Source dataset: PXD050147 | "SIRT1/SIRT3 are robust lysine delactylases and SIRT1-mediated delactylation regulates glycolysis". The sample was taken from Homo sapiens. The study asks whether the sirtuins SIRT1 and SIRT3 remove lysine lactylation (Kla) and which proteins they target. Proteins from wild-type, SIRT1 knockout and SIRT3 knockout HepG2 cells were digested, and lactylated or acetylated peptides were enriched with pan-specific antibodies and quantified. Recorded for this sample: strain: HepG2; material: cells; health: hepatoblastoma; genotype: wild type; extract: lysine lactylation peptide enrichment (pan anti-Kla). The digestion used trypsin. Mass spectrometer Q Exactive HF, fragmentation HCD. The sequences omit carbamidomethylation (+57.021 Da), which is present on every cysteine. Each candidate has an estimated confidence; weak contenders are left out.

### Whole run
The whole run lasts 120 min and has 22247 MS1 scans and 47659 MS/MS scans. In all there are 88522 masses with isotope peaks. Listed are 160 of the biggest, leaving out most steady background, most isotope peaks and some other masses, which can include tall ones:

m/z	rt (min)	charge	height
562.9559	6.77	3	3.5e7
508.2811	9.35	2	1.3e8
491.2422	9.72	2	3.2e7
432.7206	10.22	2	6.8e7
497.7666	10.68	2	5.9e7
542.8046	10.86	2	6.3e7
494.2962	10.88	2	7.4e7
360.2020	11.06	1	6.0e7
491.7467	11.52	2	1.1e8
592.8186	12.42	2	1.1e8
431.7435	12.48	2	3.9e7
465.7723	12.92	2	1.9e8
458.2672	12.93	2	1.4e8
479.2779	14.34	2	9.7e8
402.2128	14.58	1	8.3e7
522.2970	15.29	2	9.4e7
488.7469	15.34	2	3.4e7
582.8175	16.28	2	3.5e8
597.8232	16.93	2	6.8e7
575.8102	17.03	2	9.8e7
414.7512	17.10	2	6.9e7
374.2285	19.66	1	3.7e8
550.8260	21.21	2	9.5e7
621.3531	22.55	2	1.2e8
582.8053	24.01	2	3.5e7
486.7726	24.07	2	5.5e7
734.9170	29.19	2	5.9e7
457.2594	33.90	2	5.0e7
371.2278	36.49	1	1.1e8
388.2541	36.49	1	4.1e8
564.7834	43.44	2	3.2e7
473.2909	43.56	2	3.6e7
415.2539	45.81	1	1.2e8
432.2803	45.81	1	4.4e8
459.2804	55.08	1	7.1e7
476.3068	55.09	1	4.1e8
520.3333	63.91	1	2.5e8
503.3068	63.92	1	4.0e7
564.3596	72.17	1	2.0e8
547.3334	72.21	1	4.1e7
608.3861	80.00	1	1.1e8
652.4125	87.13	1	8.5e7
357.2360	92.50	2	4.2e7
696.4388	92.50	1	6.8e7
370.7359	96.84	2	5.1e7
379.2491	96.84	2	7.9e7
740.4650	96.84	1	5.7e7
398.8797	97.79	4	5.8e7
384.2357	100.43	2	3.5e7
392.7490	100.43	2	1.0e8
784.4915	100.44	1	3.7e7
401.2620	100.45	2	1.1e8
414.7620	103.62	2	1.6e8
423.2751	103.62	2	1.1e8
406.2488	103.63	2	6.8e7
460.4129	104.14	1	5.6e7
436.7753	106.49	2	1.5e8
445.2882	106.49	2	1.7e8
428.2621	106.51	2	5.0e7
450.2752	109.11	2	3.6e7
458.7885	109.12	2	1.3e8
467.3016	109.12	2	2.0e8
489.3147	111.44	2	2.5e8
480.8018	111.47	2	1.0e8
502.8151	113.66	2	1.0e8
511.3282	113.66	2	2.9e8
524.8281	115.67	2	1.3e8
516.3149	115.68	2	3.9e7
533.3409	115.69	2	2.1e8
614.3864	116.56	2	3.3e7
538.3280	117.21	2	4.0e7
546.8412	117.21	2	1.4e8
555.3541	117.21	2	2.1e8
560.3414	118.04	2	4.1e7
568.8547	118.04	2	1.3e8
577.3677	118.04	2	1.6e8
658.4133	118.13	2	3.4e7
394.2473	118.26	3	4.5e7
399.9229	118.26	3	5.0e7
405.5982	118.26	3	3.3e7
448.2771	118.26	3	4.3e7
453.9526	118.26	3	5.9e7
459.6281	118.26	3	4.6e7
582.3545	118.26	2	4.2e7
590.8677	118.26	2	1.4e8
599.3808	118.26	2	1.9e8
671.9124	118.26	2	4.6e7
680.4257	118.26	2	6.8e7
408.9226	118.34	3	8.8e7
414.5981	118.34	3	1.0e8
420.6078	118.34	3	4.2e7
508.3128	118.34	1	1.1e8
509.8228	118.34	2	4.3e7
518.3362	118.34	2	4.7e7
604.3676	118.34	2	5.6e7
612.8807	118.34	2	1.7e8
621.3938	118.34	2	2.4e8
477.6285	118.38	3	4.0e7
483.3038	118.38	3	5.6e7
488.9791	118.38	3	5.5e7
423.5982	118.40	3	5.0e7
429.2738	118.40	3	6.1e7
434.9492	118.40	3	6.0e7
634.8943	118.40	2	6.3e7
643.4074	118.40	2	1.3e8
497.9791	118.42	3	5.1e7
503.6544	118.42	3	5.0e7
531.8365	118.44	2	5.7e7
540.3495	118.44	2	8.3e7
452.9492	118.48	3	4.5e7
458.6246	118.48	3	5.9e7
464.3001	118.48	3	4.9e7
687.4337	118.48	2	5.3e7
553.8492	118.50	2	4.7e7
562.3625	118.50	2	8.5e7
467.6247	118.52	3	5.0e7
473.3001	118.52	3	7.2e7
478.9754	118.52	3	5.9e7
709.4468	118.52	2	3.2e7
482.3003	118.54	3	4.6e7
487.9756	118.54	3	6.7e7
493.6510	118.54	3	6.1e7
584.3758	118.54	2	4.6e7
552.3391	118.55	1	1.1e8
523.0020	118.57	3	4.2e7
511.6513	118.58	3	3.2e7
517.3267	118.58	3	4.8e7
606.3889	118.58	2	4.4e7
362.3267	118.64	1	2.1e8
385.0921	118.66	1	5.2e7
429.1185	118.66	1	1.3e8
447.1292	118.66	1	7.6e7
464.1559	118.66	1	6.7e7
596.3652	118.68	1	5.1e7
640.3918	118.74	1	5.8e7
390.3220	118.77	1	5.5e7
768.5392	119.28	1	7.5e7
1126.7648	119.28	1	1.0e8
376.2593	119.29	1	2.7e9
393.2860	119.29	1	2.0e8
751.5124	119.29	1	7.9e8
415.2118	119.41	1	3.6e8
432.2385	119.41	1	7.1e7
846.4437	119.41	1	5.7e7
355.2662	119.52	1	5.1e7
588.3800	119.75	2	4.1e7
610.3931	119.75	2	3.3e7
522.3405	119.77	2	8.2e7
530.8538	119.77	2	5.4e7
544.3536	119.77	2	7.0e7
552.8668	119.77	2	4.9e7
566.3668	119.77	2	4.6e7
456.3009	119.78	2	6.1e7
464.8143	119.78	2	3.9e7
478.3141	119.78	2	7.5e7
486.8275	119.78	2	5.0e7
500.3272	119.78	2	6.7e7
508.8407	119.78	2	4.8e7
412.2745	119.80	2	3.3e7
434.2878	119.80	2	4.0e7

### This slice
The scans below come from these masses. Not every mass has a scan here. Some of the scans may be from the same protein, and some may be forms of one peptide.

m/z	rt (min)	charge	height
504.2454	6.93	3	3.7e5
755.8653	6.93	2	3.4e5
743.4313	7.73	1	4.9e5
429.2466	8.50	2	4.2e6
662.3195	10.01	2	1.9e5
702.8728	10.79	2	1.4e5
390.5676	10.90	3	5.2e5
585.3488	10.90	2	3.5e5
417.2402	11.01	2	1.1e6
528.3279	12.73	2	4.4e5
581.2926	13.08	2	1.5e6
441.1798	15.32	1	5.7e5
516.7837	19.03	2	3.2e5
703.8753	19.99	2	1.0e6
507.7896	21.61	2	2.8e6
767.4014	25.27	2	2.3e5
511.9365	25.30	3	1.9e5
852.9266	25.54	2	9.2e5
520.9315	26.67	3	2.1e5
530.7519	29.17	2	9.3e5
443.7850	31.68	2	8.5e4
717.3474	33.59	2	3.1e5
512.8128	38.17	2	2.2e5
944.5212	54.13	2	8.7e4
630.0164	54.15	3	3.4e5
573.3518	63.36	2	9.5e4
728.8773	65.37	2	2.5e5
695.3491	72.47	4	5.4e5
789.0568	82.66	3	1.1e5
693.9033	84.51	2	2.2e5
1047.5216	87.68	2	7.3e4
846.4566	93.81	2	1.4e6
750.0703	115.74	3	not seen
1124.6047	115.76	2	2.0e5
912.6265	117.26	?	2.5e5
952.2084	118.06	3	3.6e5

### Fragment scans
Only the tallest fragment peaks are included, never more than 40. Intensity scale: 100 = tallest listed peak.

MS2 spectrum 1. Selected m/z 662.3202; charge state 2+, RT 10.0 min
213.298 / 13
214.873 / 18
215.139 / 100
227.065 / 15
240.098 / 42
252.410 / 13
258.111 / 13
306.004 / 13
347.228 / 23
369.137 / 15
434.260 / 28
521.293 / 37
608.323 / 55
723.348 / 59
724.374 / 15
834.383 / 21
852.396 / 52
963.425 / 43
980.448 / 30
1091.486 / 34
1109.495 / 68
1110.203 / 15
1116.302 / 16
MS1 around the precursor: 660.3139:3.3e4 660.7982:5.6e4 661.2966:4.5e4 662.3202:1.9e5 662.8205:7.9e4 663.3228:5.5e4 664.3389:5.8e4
Top candidate: TLEQEDSSSK(+72.02)K
Match probability: 0.85
Could also be: TLEQEDSSSKK(+72.02) [0.05]
The site of the modification is ambiguous.
Annotated peaks for the first candidate: 347.228 [y2]; 434.260 [y3]; 521.293 [y4]; 608.323 [y5]; 723.348 [y6]; 852.396 [y7]; 980.448 [y8]; 1109.495 [y9]; 215.139 [b2]; 834.383 [y7-H2O]; 963.425 [y8-NH3]; 1091.486 [y9-H2O]

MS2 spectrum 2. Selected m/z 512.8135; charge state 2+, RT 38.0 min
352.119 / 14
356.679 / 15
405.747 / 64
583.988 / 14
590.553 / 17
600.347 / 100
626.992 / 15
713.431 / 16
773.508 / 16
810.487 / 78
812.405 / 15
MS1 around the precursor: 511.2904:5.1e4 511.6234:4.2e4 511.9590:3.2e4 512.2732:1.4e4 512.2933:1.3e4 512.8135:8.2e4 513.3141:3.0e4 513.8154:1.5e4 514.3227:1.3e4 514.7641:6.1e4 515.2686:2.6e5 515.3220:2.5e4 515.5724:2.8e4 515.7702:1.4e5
Top candidate: ITPIQK(+72.02)PR
Match probability: 0.40
Could also be: none close
Annotated peaks: 600.347 [y4]; 713.431 [y5]; 810.487 [y6]; 405.747 [y6^2]

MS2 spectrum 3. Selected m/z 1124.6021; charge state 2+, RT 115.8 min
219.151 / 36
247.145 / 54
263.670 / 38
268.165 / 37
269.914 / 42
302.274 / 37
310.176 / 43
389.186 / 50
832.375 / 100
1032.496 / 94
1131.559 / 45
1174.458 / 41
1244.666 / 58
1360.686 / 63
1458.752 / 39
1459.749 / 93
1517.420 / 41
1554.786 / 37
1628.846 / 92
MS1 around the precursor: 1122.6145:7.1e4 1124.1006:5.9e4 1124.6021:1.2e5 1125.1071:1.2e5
Top candidate: VFSATLGLVDIVK(+72.02)GTNSYYK isolated at M+1
Match probability: 0.40
Could also be: none close
Annotated peaks: 310.176 [y2]; 832.375 [y7]; 1032.496 [y8]; 1131.559 [y9]; 1244.666 [y10]; 1458.752 [y12]; 1628.846 [y14]; 247.145 [b2]; 1554.786 [y13-NH3]; 219.151 [a2]; 1459.749 [y12 iso1]

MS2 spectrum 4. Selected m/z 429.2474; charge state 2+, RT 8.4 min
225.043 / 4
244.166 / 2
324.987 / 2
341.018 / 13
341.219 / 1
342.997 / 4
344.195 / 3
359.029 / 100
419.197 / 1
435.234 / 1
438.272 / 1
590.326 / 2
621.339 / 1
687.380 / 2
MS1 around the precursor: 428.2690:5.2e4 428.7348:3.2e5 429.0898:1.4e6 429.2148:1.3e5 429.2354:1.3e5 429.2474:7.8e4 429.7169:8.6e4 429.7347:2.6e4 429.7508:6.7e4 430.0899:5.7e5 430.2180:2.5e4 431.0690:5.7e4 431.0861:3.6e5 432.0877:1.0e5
Top candidate: AVPSQK(+72.02)R
Match probability: 0.40
Could also be: none close
Annotated peaks: 590.326 [y4]; 687.380 [y5]; 344.195 [y5^2]

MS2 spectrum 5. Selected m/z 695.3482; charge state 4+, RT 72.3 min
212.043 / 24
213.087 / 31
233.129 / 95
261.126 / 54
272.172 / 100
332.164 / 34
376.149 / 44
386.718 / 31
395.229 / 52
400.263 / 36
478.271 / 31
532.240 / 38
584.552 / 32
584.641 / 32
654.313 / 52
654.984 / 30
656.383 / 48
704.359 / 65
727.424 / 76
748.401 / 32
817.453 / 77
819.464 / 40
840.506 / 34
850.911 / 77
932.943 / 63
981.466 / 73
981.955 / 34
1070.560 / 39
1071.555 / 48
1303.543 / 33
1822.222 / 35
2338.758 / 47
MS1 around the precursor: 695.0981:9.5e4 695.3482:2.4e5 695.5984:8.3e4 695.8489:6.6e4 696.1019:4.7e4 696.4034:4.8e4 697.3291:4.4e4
Top candidate: KK(+72.02)PDYLPYAEDESVDDLAQQKPR isolated at M+1
Match probability: 0.25
Could also be: K(+72.02)KPDYLPYAEDESVDDLAQQKPR isolated at M+1 [0.15]
The site of the modification is ambiguous.
Annotated peaks for the first candidate: 272.172 [y2]; 400.263 [y3]; 656.383 [y5]; 727.424 [y6]; 840.506 [y7]; 478.271 [y8^2]; 1070.560 [y9]; 850.911 [y15^2]; 654.313 [y17^3]; 704.359 [b5]; 817.453 [b6]; 213.087 [int(PD)]; 233.129 [int(PY-CO)]; 261.126 [int(PY)]; 332.164 [int(PYA)]; 376.149 [int(PDY)]; 1071.555 [y9 iso1]

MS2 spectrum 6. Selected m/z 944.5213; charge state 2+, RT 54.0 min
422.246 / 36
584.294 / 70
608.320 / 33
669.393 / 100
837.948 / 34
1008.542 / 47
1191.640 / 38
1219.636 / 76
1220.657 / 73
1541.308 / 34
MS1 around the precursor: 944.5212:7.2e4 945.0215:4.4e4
Top candidate: GRPPAEK(+72.02)LSPNPPNLTK
Match probability: 0.30
Could also be: none close
Annotated peaks: 669.393 [y6]; 837.948 [y15^2]; 608.320 [b6]; 1008.542 [b9]; 1219.636 [b11]; 1191.640 [a11]; 422.246 [int(RPPA)]

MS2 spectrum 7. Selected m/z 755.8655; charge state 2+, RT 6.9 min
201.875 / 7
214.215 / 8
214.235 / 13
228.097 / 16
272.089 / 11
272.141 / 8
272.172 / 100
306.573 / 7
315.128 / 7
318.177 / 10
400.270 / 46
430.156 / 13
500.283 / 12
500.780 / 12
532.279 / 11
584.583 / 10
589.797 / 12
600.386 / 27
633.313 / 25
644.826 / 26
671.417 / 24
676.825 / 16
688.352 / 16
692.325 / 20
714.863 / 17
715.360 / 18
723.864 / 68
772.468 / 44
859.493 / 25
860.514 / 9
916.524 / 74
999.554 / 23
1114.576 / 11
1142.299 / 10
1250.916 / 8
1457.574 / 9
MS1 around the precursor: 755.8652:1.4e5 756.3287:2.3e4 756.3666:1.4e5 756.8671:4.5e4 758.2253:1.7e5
Top candidate: ASSSDM(+15.99)GSTAK(+72.02)KPR
Match probability: 0.65
Could also be: ASSSDM(+15.99)GSTAKK(+72.02)PR [0.20]
The site of the modification is ambiguous.
Annotated peaks for the first candidate: 272.172 [y2]; 400.270 [y3]; 600.386 [y4]; 671.417 [y5]; 772.468 [y6]; 859.493 [y7]; 916.524 [y8]; 532.279 [y9^2]; 589.797 [y10^2]; 633.313 [y11^2]; 676.825 [y12^2]; 999.554 [y9-CH4SO]; 500.283 [y9-CH4SO^2]; 644.826 [y12-CH4SO^2]; 228.097 [b3-H2O]; 315.128 [b4-H2O]; 430.156 [b5-H2O]; 723.864 [parent-CH4SO^2]; 500.780 [y9-CH4SO^2 iso1]

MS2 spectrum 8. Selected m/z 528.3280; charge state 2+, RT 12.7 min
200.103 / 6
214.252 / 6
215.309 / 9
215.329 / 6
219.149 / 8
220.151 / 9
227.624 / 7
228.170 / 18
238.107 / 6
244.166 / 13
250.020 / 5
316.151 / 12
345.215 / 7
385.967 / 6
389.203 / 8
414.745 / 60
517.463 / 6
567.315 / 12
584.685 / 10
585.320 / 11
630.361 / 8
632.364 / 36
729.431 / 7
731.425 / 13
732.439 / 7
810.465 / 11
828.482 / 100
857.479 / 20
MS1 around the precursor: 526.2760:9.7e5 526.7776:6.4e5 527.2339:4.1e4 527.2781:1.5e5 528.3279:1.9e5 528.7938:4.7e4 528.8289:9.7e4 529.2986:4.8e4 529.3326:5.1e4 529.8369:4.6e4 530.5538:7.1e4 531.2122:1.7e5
Top candidate: KVPVSK(+72.02)TPK
Match probability: 0.90
Could also be: none close
Annotated peaks: 244.166 [y2]; 345.215 [y3]; 632.364 [y5]; 731.425 [y6]; 828.482 [y7]; 414.745 [y7^2]; 228.170 [b2]; 810.465 [y7-H2O]; 389.203 [int(SK(+72.02)T)]

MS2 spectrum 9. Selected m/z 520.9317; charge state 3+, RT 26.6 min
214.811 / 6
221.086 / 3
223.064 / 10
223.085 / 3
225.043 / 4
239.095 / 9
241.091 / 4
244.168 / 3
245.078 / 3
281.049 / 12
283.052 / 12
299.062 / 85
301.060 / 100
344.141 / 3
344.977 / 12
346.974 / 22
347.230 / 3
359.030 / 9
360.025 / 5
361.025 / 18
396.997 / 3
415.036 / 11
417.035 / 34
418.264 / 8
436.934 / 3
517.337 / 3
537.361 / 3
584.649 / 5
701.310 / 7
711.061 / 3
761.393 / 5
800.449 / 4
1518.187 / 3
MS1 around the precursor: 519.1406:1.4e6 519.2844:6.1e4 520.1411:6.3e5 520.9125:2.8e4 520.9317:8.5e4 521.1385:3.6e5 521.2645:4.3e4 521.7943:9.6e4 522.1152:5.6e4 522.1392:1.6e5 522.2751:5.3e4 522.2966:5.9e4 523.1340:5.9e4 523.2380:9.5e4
Top candidate: KGDEVDGVDEVAK(+72.02)K
Match probability: 0.25
Could also be: KGDEVDGVDEVAKK(+72.02) [0.15]
The site of the modification is ambiguous.
Annotated peaks for the first candidate: 347.230 [y2]; 418.264 [y3]; 517.337 [y4]; 761.393 [y6]; 701.310 [b7]

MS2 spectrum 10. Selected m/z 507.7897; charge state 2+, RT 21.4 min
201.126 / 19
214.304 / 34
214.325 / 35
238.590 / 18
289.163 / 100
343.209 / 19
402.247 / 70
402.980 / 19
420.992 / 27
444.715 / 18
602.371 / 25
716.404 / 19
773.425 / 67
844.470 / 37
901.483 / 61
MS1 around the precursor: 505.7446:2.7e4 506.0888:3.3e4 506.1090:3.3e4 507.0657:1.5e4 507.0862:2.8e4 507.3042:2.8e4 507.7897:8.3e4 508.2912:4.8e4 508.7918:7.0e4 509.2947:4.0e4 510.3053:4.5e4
Top candidate: LGAGNK(+72.02)IGGR
Match probability: 0.90
Could also be: none close
Annotated peaks: 289.163 [y3]; 402.247 [y4]; 602.371 [y5]; 716.404 [y6]; 773.425 [y7]; 844.470 [y8]; 901.483 [y9]

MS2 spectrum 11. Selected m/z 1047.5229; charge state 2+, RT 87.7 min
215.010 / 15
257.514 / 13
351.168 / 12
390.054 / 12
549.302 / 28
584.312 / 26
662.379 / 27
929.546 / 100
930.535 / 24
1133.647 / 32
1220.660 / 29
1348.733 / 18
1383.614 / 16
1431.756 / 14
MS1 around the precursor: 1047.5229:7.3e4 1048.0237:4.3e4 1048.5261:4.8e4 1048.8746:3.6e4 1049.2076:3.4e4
Top candidate: EGLSACQQSGFPAVLSSK(+72.02)R
Match probability: 0.40
Could also be: none close
Annotated peaks: 549.302 [y4]; 662.379 [y5]; 929.546 [y8]; 1133.647 [y10]; 1220.660 [y11]; 1348.733 [y12]

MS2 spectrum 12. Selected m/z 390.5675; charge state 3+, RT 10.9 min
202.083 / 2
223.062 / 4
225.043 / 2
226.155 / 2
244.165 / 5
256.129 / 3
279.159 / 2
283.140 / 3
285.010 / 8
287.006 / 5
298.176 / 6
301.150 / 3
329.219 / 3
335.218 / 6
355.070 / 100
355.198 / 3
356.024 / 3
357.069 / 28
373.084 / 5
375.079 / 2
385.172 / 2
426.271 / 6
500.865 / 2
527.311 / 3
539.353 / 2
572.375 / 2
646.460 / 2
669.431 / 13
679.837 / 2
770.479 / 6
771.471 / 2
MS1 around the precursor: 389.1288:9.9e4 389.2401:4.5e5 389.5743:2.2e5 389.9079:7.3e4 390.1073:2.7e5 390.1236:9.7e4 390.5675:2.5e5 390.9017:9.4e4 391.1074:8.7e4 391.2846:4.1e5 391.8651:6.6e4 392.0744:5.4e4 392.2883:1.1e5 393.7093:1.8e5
Top candidate: VNSVTPKK(+72.02)PK
Match probability: 0.55
Could also be: VNSVTPK(+72.02)KPK [0.35]
The site of the modification is ambiguous.
Annotated peaks for the first candidate: 244.165 [y2]; 572.375 [y4]; 669.431 [y5]; 335.218 [y5^2]; 770.479 [y6]; 301.150 [b3]; 226.155 [y2-H2O]; 426.271 [y7-H2O^2]; 283.140 [b3-H2O]; 355.198 [b7-NH3^2]; 298.176 [int(VTP)]

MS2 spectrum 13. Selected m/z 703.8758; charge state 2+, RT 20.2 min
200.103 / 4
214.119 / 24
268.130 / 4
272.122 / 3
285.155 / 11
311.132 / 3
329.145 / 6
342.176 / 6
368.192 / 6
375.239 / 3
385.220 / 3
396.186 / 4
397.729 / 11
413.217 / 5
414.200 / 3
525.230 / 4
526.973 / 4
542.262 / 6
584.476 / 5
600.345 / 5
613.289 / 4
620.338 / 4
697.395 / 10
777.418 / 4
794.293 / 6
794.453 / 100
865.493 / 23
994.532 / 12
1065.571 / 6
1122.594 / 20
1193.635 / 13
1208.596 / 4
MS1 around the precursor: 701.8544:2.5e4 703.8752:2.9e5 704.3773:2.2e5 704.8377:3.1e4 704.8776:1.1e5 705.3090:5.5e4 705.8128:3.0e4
Top candidate: NVAGAEAPPPQK(+72.02)R
Match probability: 0.90
Could also be: none close
Annotated peaks: 375.239 [y2]; 600.345 [y4]; 697.395 [y5]; 794.453 [y6]; 397.729 [y6^2]; 865.493 [y7]; 994.532 [y8]; 1065.571 [y9]; 1122.594 [y10]; 1193.635 [y11]; 214.119 [b2]; 285.155 [b3]; 342.176 [b4]; 413.217 [b5]; 542.262 [b6]; 613.289 [b7]; 777.418 [y6-NH3]; 268.130 [b3-NH3]; 396.186 [b5-NH3]; 525.230 [b6-NH3]; 385.220 [a5]; 200.103 [int(AGA)]; 329.145 [int(AGAE)]; 620.338 [int(PPPQK(+72.02))]

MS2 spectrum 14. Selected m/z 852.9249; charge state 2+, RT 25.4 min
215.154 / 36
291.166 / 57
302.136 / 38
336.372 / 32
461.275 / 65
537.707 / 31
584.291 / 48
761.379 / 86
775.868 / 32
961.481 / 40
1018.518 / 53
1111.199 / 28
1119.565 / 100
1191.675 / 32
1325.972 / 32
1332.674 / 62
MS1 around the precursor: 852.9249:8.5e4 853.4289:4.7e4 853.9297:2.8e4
Top candidate: TAEAGGVTGK(+72.02)GQDGIGSK
Match probability: 0.40
Could also be: none close
Annotated peaks: 291.166 [y3]; 461.275 [y5]; 761.379 [y8]; 1018.518 [y10]; 1119.565 [y11]; 1332.674 [y14]; 302.136 [b3]

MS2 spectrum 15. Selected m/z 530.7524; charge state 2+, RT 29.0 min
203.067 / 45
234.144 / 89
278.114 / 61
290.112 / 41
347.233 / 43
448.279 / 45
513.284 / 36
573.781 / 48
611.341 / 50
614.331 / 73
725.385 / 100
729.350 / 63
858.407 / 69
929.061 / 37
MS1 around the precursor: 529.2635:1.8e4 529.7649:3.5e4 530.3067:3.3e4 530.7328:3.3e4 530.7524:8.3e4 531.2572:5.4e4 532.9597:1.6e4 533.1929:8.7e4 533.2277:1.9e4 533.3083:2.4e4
Top candidate: DGYNYTLSK
Match probability: 0.99
Could also be: none close
Annotated peaks: 234.144 [y2]; 347.233 [y3]; 448.279 [y4]; 611.341 [y5]; 725.385 [y6]; 278.114 [int(YN)]

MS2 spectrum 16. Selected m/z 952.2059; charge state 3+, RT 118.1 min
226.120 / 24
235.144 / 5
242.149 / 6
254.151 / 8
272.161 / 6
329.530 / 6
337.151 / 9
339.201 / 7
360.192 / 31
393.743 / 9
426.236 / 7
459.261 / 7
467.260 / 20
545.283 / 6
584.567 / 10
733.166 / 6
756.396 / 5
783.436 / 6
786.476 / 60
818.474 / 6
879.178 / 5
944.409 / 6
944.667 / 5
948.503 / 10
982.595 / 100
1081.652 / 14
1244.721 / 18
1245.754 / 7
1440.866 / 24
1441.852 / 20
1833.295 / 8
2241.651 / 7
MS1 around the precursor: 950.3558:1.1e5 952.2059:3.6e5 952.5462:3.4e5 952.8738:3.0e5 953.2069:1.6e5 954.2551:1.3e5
Top candidate: LASLFSSLEPQIQPVYVPVPK(+72.02)QTIK
Match probability: 0.40
Could also be: none close
Annotated peaks: 786.476 [y6]; 393.743 [y6^2]; 982.595 [y8]; 1081.652 [y9]; 1244.721 [y10]; 1440.866 [y12]; 272.161 [b3]; 948.503 [b9]; 254.151 [b3-H2O]; 226.120 [int(PQ)]; 242.149 [int(QI)]; 339.201 [int(PQI)]; 360.192 [int(PVY)]; 426.236 [int(PK(+72.02)Q)]; 459.261 [int(PVYV)]; 467.260 [int(PQIQ)]

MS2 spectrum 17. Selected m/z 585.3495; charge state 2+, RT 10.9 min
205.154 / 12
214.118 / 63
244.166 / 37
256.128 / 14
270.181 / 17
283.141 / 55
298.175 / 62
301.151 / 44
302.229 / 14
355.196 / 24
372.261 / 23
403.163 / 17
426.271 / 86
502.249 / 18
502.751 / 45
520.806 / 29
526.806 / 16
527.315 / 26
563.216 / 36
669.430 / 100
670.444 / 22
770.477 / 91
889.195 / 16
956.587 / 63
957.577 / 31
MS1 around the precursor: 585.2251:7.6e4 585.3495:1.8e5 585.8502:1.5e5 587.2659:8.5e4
Top candidate: VNSVTPK(+72.02)KPK
Match probability: 0.85
Could also be: none close
Annotated peaks: 244.166 [y2]; 372.261 [y3]; 669.430 [y5]; 770.477 [y6]; 956.587 [y8]; 214.118 [b2]; 301.151 [b3]; 426.271 [y7-H2O^2]; 526.806 [y9-H2O^2]; 283.141 [b3-H2O]; 270.181 [int(PK(+72.02)-CO)]; 298.175 [int(PK(+72.02))]

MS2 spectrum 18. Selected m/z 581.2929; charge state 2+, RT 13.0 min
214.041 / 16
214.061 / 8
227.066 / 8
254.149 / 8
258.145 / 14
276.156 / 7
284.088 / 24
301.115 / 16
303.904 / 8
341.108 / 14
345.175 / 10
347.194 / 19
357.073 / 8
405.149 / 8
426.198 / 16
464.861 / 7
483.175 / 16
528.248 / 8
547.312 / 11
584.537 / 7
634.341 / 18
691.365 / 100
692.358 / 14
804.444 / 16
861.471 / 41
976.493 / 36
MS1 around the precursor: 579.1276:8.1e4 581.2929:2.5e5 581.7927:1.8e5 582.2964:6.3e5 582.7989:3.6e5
Top candidate: GQDGIGSK(+72.02)AEK
Match probability: 0.90
Could also be: none close
Annotated peaks: 276.156 [y2]; 347.194 [y3]; 547.312 [y4]; 634.341 [y5]; 691.365 [y6]; 804.444 [y7]; 861.471 [y8]; 976.493 [y9]; 301.115 [b3]; 528.248 [b6]; 258.145 [y2-H2O]; 284.088 [b3-NH3]; 341.108 [b4-NH3]

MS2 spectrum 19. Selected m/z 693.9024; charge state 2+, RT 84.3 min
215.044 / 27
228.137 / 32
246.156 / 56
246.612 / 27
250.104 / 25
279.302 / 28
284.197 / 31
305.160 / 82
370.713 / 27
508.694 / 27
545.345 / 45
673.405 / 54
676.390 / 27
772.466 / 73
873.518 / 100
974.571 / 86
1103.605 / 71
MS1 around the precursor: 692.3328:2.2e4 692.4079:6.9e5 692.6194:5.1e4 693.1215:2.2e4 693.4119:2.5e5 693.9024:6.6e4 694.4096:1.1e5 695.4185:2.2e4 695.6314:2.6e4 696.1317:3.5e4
Top candidate: GLLETTVQK(+72.02)VAR
Match probability: 0.90
Could also be: none close
Annotated peaks: 246.156 [y2]; 545.345 [y4]; 673.405 [y5]; 772.466 [y6]; 873.518 [y7]; 974.571 [y8]; 1103.605 [y9]; 284.197 [b3]; 228.137 [int(VQ)]

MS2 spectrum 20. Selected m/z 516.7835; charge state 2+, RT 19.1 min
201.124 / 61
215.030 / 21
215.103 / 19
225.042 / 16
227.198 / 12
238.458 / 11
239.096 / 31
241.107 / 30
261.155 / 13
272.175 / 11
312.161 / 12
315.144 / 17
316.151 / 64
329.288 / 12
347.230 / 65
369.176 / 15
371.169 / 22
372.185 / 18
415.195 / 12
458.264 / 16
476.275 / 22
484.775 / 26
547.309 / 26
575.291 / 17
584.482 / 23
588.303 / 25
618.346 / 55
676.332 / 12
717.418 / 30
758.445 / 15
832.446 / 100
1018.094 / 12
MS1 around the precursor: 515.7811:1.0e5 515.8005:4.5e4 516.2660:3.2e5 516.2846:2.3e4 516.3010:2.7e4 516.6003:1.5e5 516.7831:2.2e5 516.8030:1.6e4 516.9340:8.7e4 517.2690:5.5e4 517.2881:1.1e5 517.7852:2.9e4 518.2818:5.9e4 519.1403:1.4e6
Top candidate: TVDVAAEK(+72.02)K
Match probability: 0.55
Could also be: TVDVAAEKK(+72.02) [0.15]
The site of the modification is ambiguous.
Annotated peaks for the first candidate: 347.230 [y2]; 476.275 [y3]; 547.309 [y4]; 618.346 [y5]; 717.418 [y6]; 832.446 [y7]; 201.124 [b2]; 316.151 [b3]; 458.264 [y3-H2O]; 215.103 [int(VD)]

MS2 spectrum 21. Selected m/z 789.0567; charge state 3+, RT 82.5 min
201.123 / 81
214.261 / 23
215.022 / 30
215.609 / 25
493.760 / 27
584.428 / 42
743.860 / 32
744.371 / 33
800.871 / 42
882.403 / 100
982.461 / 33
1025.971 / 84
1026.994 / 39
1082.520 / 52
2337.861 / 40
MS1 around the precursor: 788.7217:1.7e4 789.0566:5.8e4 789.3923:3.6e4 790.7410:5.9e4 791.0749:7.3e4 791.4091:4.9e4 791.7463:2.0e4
Top candidate: SILSK(+72.02)YDEELEGERPHSFR isolated at M+1
Match probability: 0.40
Could also be: none close
Annotated peaks: 800.871 [y13^2]; 882.403 [y14^2]; 982.461 [y15^2]; 1025.971 [y16^2]; 1082.520 [y17^2]; 201.123 [b2]

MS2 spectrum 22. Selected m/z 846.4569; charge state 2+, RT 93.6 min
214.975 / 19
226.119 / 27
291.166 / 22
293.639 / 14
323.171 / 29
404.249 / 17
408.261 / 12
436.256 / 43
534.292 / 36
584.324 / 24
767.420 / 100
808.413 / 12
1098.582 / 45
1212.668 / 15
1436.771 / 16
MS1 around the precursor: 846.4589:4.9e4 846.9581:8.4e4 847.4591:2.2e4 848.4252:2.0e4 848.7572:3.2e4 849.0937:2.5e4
Top candidate: SAPPQLPSFYK(+72.02)IGSK
Match probability: 0.30
Could also be: none close
Annotated peaks: 291.166 [y3]; 404.249 [y4]; 767.420 [y6]; 1098.582 [y9]; 1436.771 [y12]; 226.119 [int(PQ)]; 323.171 [int(PPQ)]; 436.256 [int(PPQL)]; 534.292 [int(YK(+72.02)IG)]

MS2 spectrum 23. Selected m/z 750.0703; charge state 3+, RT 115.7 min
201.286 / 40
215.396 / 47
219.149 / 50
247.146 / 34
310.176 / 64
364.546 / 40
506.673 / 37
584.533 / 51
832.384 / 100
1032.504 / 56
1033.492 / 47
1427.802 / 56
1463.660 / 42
Top candidate: VFSATLGLVDIVK(+72.02)GTNSYYK isolated at M+1
Match probability: 0.40
Could also be: none close
Annotated peaks: 310.176 [y2]; 832.384 [y7]; 1032.504 [y8]; 247.146 [b2]; 219.149 [a2]

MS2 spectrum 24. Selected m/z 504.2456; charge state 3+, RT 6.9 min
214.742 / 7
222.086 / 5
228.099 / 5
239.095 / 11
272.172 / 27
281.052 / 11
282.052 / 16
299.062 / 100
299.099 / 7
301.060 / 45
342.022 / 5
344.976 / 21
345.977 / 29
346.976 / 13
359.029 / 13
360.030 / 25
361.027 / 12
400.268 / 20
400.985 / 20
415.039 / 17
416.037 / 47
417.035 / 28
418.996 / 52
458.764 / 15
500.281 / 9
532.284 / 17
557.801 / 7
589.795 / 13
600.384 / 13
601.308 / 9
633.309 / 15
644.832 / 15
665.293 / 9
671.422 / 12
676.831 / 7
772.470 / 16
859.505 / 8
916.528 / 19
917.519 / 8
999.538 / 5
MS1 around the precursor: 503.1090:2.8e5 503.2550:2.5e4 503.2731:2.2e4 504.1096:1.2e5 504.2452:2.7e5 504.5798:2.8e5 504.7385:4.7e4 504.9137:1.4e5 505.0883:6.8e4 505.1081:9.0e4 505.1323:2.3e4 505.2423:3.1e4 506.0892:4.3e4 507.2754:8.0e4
Top candidate: ASSSDM(+15.99)GSTAK(+72.02)KPR
Match probability: 0.85
Could also be: none close
Annotated peaks: 272.172 [y2]; 400.268 [y3]; 600.384 [y4]; 671.422 [y5]; 772.470 [y6]; 859.505 [y7]; 916.528 [y8]; 458.764 [y8^2]; 532.284 [y9^2]; 589.795 [y10^2]; 633.309 [y11^2]; 676.831 [y12^2]; 500.281 [y9-CH4SO^2]; 557.801 [y10-CH4SO^2]; 644.832 [y12-CH4SO^2]; 228.099 [b3-H2O]

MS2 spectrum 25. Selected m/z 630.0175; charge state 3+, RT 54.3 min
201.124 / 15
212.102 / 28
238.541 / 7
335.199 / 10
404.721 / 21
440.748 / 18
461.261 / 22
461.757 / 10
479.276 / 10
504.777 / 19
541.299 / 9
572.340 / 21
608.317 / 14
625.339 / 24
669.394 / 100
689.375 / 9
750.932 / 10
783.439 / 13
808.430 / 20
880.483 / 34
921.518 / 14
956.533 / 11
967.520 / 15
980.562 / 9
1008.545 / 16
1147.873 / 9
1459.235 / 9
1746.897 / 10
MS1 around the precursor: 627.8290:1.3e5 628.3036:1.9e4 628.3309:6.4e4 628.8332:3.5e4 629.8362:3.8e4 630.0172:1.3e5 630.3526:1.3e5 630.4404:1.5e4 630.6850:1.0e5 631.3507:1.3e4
Top candidate: GRPPAEK(+72.02)LSPNPPNLTK
Match probability: 0.90
Could also be: none close
Annotated peaks: 572.340 [y5]; 669.394 [y6]; 335.199 [y6^2]; 783.439 [y7]; 880.483 [y8]; 440.748 [y8^2]; 967.520 [y9]; 479.276 [b5]; 608.317 [b6]; 808.430 [b7]; 404.721 [b7^2]; 921.518 [b8]; 461.261 [b8^2]; 1008.545 [b9]; 504.777 [b9^2]; 201.124 [int(LS)]; 212.102 [int(PN)]

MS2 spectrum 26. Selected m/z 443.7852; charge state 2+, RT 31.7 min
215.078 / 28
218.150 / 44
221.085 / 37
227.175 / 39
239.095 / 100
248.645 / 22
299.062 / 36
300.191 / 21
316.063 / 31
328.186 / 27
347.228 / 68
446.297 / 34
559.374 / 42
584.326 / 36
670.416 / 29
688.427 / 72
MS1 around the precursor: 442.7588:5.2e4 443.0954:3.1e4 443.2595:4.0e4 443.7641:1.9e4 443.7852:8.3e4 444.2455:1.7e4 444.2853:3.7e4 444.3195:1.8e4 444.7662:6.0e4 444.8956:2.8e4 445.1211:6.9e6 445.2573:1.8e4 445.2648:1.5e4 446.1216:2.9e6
Top candidate: VVEIVK(+72.02)K
Match probability: 0.55
Could also be: VVEIVKK(+72.02) [0.20]
The site of the modification is ambiguous.
Annotated peaks for the first candidate: 347.228 [y2]; 446.297 [y3]; 688.427 [y5]; 328.186 [b3]; 670.416 [y5-H2O]; 300.191 [a3]

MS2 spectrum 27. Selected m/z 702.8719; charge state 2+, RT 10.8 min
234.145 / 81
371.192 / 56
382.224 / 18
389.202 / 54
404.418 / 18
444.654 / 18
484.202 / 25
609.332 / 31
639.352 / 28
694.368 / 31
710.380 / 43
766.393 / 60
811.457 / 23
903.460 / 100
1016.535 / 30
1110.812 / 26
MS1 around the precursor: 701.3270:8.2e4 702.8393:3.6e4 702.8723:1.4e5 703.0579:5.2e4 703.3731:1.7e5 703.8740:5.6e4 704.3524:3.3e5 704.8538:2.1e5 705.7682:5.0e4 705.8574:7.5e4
Top candidate: TSK(+72.02)LHATTSTASK
Match probability: 0.40
Could also be: none close
Annotated peaks: 234.145 [y2]; 766.393 [y8]; 903.460 [y9]; 1016.535 [y10]; 389.202 [b3]; 639.352 [b5]; 710.380 [b6]; 371.192 [b3-H2O]; 694.368 [parent-NH3^2]

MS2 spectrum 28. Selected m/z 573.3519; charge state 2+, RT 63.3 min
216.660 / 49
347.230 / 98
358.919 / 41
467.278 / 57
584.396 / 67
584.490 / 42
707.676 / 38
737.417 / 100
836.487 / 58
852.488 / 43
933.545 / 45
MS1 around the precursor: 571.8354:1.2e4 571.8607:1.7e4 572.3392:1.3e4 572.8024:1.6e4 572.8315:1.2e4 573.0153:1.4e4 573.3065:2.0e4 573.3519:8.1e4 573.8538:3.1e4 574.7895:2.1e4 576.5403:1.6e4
Top candidate: LVPVGYGIK(+72.02)K
Match probability: 0.35
Could also be: LVPVGYGIKK(+72.02) [0.05]
The site of the modification is ambiguous.
Annotated peaks for the first candidate: 347.230 [y2]; 737.417 [y6]; 836.487 [y7]; 933.545 [y8]; 467.278 [y8^2]

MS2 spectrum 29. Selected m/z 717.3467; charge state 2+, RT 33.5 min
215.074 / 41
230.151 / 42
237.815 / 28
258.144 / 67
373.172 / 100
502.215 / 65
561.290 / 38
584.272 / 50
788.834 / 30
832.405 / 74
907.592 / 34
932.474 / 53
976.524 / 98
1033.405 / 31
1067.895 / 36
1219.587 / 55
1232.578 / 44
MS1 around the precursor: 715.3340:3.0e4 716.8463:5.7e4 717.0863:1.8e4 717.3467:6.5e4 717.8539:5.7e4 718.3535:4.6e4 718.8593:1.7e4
Top candidate: K(+72.02)GDEVDGVDEVAK isolated at M+1
Match probability: 0.90
Could also be: none close
Annotated peaks: 561.290 [y5]; 832.405 [y8]; 258.144 [b2]; 373.172 [b3]; 502.215 [b4]; 230.151 [a2]

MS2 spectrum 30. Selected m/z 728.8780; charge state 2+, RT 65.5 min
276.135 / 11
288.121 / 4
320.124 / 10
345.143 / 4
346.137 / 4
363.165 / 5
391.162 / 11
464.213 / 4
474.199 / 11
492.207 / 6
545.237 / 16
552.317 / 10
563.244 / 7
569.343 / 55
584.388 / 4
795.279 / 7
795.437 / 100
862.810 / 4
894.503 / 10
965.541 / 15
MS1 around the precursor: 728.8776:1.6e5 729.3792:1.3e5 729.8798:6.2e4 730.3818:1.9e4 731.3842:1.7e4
Top candidate: TADGFAVPEPPK(+72.02)R
Match probability: 0.85
Could also be: none close
Annotated peaks: 569.343 [y4]; 795.437 [y6]; 894.503 [y7]; 965.541 [y8]; 288.121 [b3]; 345.143 [b4]; 492.207 [b5]; 563.244 [b6]; 552.317 [y4-NH3]; 474.199 [b5-H2O]; 545.237 [b6-H2O]; 464.213 [a5]; 276.135 [int(GFA)]; 320.124 [int(DGF)]; 391.162 [int(ADGF)]

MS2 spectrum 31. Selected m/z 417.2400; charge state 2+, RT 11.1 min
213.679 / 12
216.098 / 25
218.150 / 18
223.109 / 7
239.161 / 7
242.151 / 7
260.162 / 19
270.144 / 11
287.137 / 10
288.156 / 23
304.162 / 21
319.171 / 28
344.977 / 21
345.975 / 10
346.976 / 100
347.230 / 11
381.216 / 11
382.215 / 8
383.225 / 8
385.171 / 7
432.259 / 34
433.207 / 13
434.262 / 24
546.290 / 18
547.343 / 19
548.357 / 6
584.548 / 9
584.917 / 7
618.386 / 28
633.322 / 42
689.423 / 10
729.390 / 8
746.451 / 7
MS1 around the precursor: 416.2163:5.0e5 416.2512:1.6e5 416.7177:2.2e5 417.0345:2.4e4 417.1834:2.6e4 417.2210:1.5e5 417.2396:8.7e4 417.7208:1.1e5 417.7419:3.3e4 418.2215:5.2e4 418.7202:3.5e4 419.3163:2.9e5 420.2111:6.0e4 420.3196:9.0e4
Top candidate: SGAALSK(+72.02)K
Match probability: 0.70
Could also be: SGAALSKK(+72.02) [0.05]
The site of the modification is ambiguous.
Annotated peaks for the first candidate: 347.230 [y2]; 434.262 [y3]; 547.343 [y4]; 618.386 [y5]; 689.423 [y6]; 746.451 [y7]; 216.098 [b3]; 287.137 [b4]; 382.215 [b5-H2O]

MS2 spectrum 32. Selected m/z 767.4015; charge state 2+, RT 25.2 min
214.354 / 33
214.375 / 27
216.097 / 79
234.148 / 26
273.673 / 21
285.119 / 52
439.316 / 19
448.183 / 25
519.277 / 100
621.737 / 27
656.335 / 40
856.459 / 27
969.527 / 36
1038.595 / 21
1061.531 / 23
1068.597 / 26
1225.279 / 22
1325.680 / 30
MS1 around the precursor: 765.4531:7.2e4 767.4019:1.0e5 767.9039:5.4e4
Top candidate: NTSYVLK(+72.02)HPSTSK
Match probability: 0.90
Could also be: none close
Annotated peaks: 234.148 [y2]; 519.277 [y5]; 656.335 [y6]; 856.459 [y7]; 969.527 [y8]; 1068.597 [y9]; 216.097 [b2]; 285.119 [b3-H2O]; 448.183 [b4-H2O]

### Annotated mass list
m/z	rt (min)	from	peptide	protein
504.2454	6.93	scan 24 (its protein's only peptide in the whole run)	ASSSDM(+15.99)GSTAK(+72.02)KPR	TOP3A (rests on one peptide)
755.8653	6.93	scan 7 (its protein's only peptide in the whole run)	ASSSDM(+15.99)GSTAK(+72.02)KPR (site uncertain)	TOP3A (rests on one peptide)
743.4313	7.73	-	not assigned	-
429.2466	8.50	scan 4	AVPSQK(+72.02)R (only a guess)	S100A11, if the peptide is right
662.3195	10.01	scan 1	TLEQEDSSSK(+72.02)K (site uncertain)	SETX
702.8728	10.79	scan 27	TSK(+72.02)LHATTSTASK (only a guess)	ZNF280C, if the peptide is right
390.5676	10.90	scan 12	VNSVTPKK(+72.02)PK (site uncertain)	ZNF280C
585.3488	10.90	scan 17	VNSVTPK(+72.02)KPK	ZNF280C
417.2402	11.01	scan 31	SGAALSK(+72.02)K (uncertain)	PARP1, if the peptide is right
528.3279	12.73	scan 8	KVPVSK(+72.02)TPK	SETX
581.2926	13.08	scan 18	GQDGIGSK(+72.02)AEK	PARP1
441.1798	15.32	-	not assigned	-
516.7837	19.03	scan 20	TVDVAAEK(+72.02)K (uncertain)	SARNP, if the peptide is right
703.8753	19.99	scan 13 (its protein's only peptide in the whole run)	NVAGAEAPPPQK(+72.02)R	METTL1 (rests on one peptide)
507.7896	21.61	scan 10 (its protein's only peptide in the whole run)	LGAGNK(+72.02)IGGR	EMG1 (rests on one peptide)
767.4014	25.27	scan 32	NTSYVLK(+72.02)HPSTSK	ZNF280C
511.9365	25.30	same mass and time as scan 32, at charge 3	NTSYVLK(+72.02)HPSTSK	ZNF280C
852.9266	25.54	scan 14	TAEAGGVTGK(+72.02)GQDGIGSK (only a guess)	PARP1, if the peptide is right
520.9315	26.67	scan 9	KGDEVDGVDEVAK(+72.02)K (only a guess)	PARP1, if the peptide is right
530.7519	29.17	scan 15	DGYNYTLSK	S100A11
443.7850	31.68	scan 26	VVEIVK(+72.02)K (uncertain)	SART1 (or a close relative), if the peptide is right
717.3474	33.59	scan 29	K(+72.02)GDEVDGVDEVAK isolated at M+1	PARP1
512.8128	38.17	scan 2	ITPIQK(+72.02)PR (only a guess)	SMARCA4, if the peptide is right
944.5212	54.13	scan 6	GRPPAEK(+72.02)LSPNPPNLTK (only a guess)	SMARCA4, if the peptide is right
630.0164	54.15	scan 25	GRPPAEK(+72.02)LSPNPPNLTK	SMARCA4
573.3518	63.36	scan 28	LVPVGYGIK(+72.02)K (only a guess)	EEF1B2, if the peptide is right
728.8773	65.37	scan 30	TADGFAVPEPPK(+72.02)R	DDX42
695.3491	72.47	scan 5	KK(+72.02)PDYLPYAEDESVDDLAQQKPR isolated at M+1 (only a guess)	SART1, if the peptide is right
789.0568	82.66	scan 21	SILSK(+72.02)YDEELEGERPHSFR isolated at M+1 (only a guess)	SART1, if the peptide is right
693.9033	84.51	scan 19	GLLETTVQK(+72.02)VAR	SART1
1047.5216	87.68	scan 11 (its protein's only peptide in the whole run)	EGLSACQQSGFPAVLSSK(+72.02)R (only a guess)	CDCA2, if the peptide is right (rests on one peptide)
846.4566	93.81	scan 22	SAPPQLPSFYK(+72.02)IGSK (only a guess)	DDX42, if the peptide is right
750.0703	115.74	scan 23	VFSATLGLVDIVK(+72.02)GTNSYYK isolated at M+1 (only a guess)	PARP1, if the peptide is right
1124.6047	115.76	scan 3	VFSATLGLVDIVK(+72.02)GTNSYYK isolated at M+1 (only a guess)	PARP1, if the peptide is right
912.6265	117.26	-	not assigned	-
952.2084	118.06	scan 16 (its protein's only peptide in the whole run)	LASLFSSLEPQIQPVYVPVPK(+72.02)QTIK (only a guess)	RBM34, if the peptide is right (rests on one peptide)

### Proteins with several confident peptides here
- Scans 1 and 8: 2 peptides of Probable helicase senataxin (SETX, Q7Z333). These scans cover residues 1235-1243 and 2663-2673 of its 2677 residues.
- Scans 12, 17 and 32: 2 peptides of Zinc finger protein 280C (ZNF280C, Q8ND82). These scans cover residues 168-190 of its 737 residues. Scan 27 may belong here too.
- Scans 18 and 29: 2 peptides of Poly [ADP-ribose] polymerase 1 (PARP1, P09874). These scans cover residues 98-108 and 209-221 of its 1014 residues. Scans 3, 9, 14, 23 and 31 may belong here too.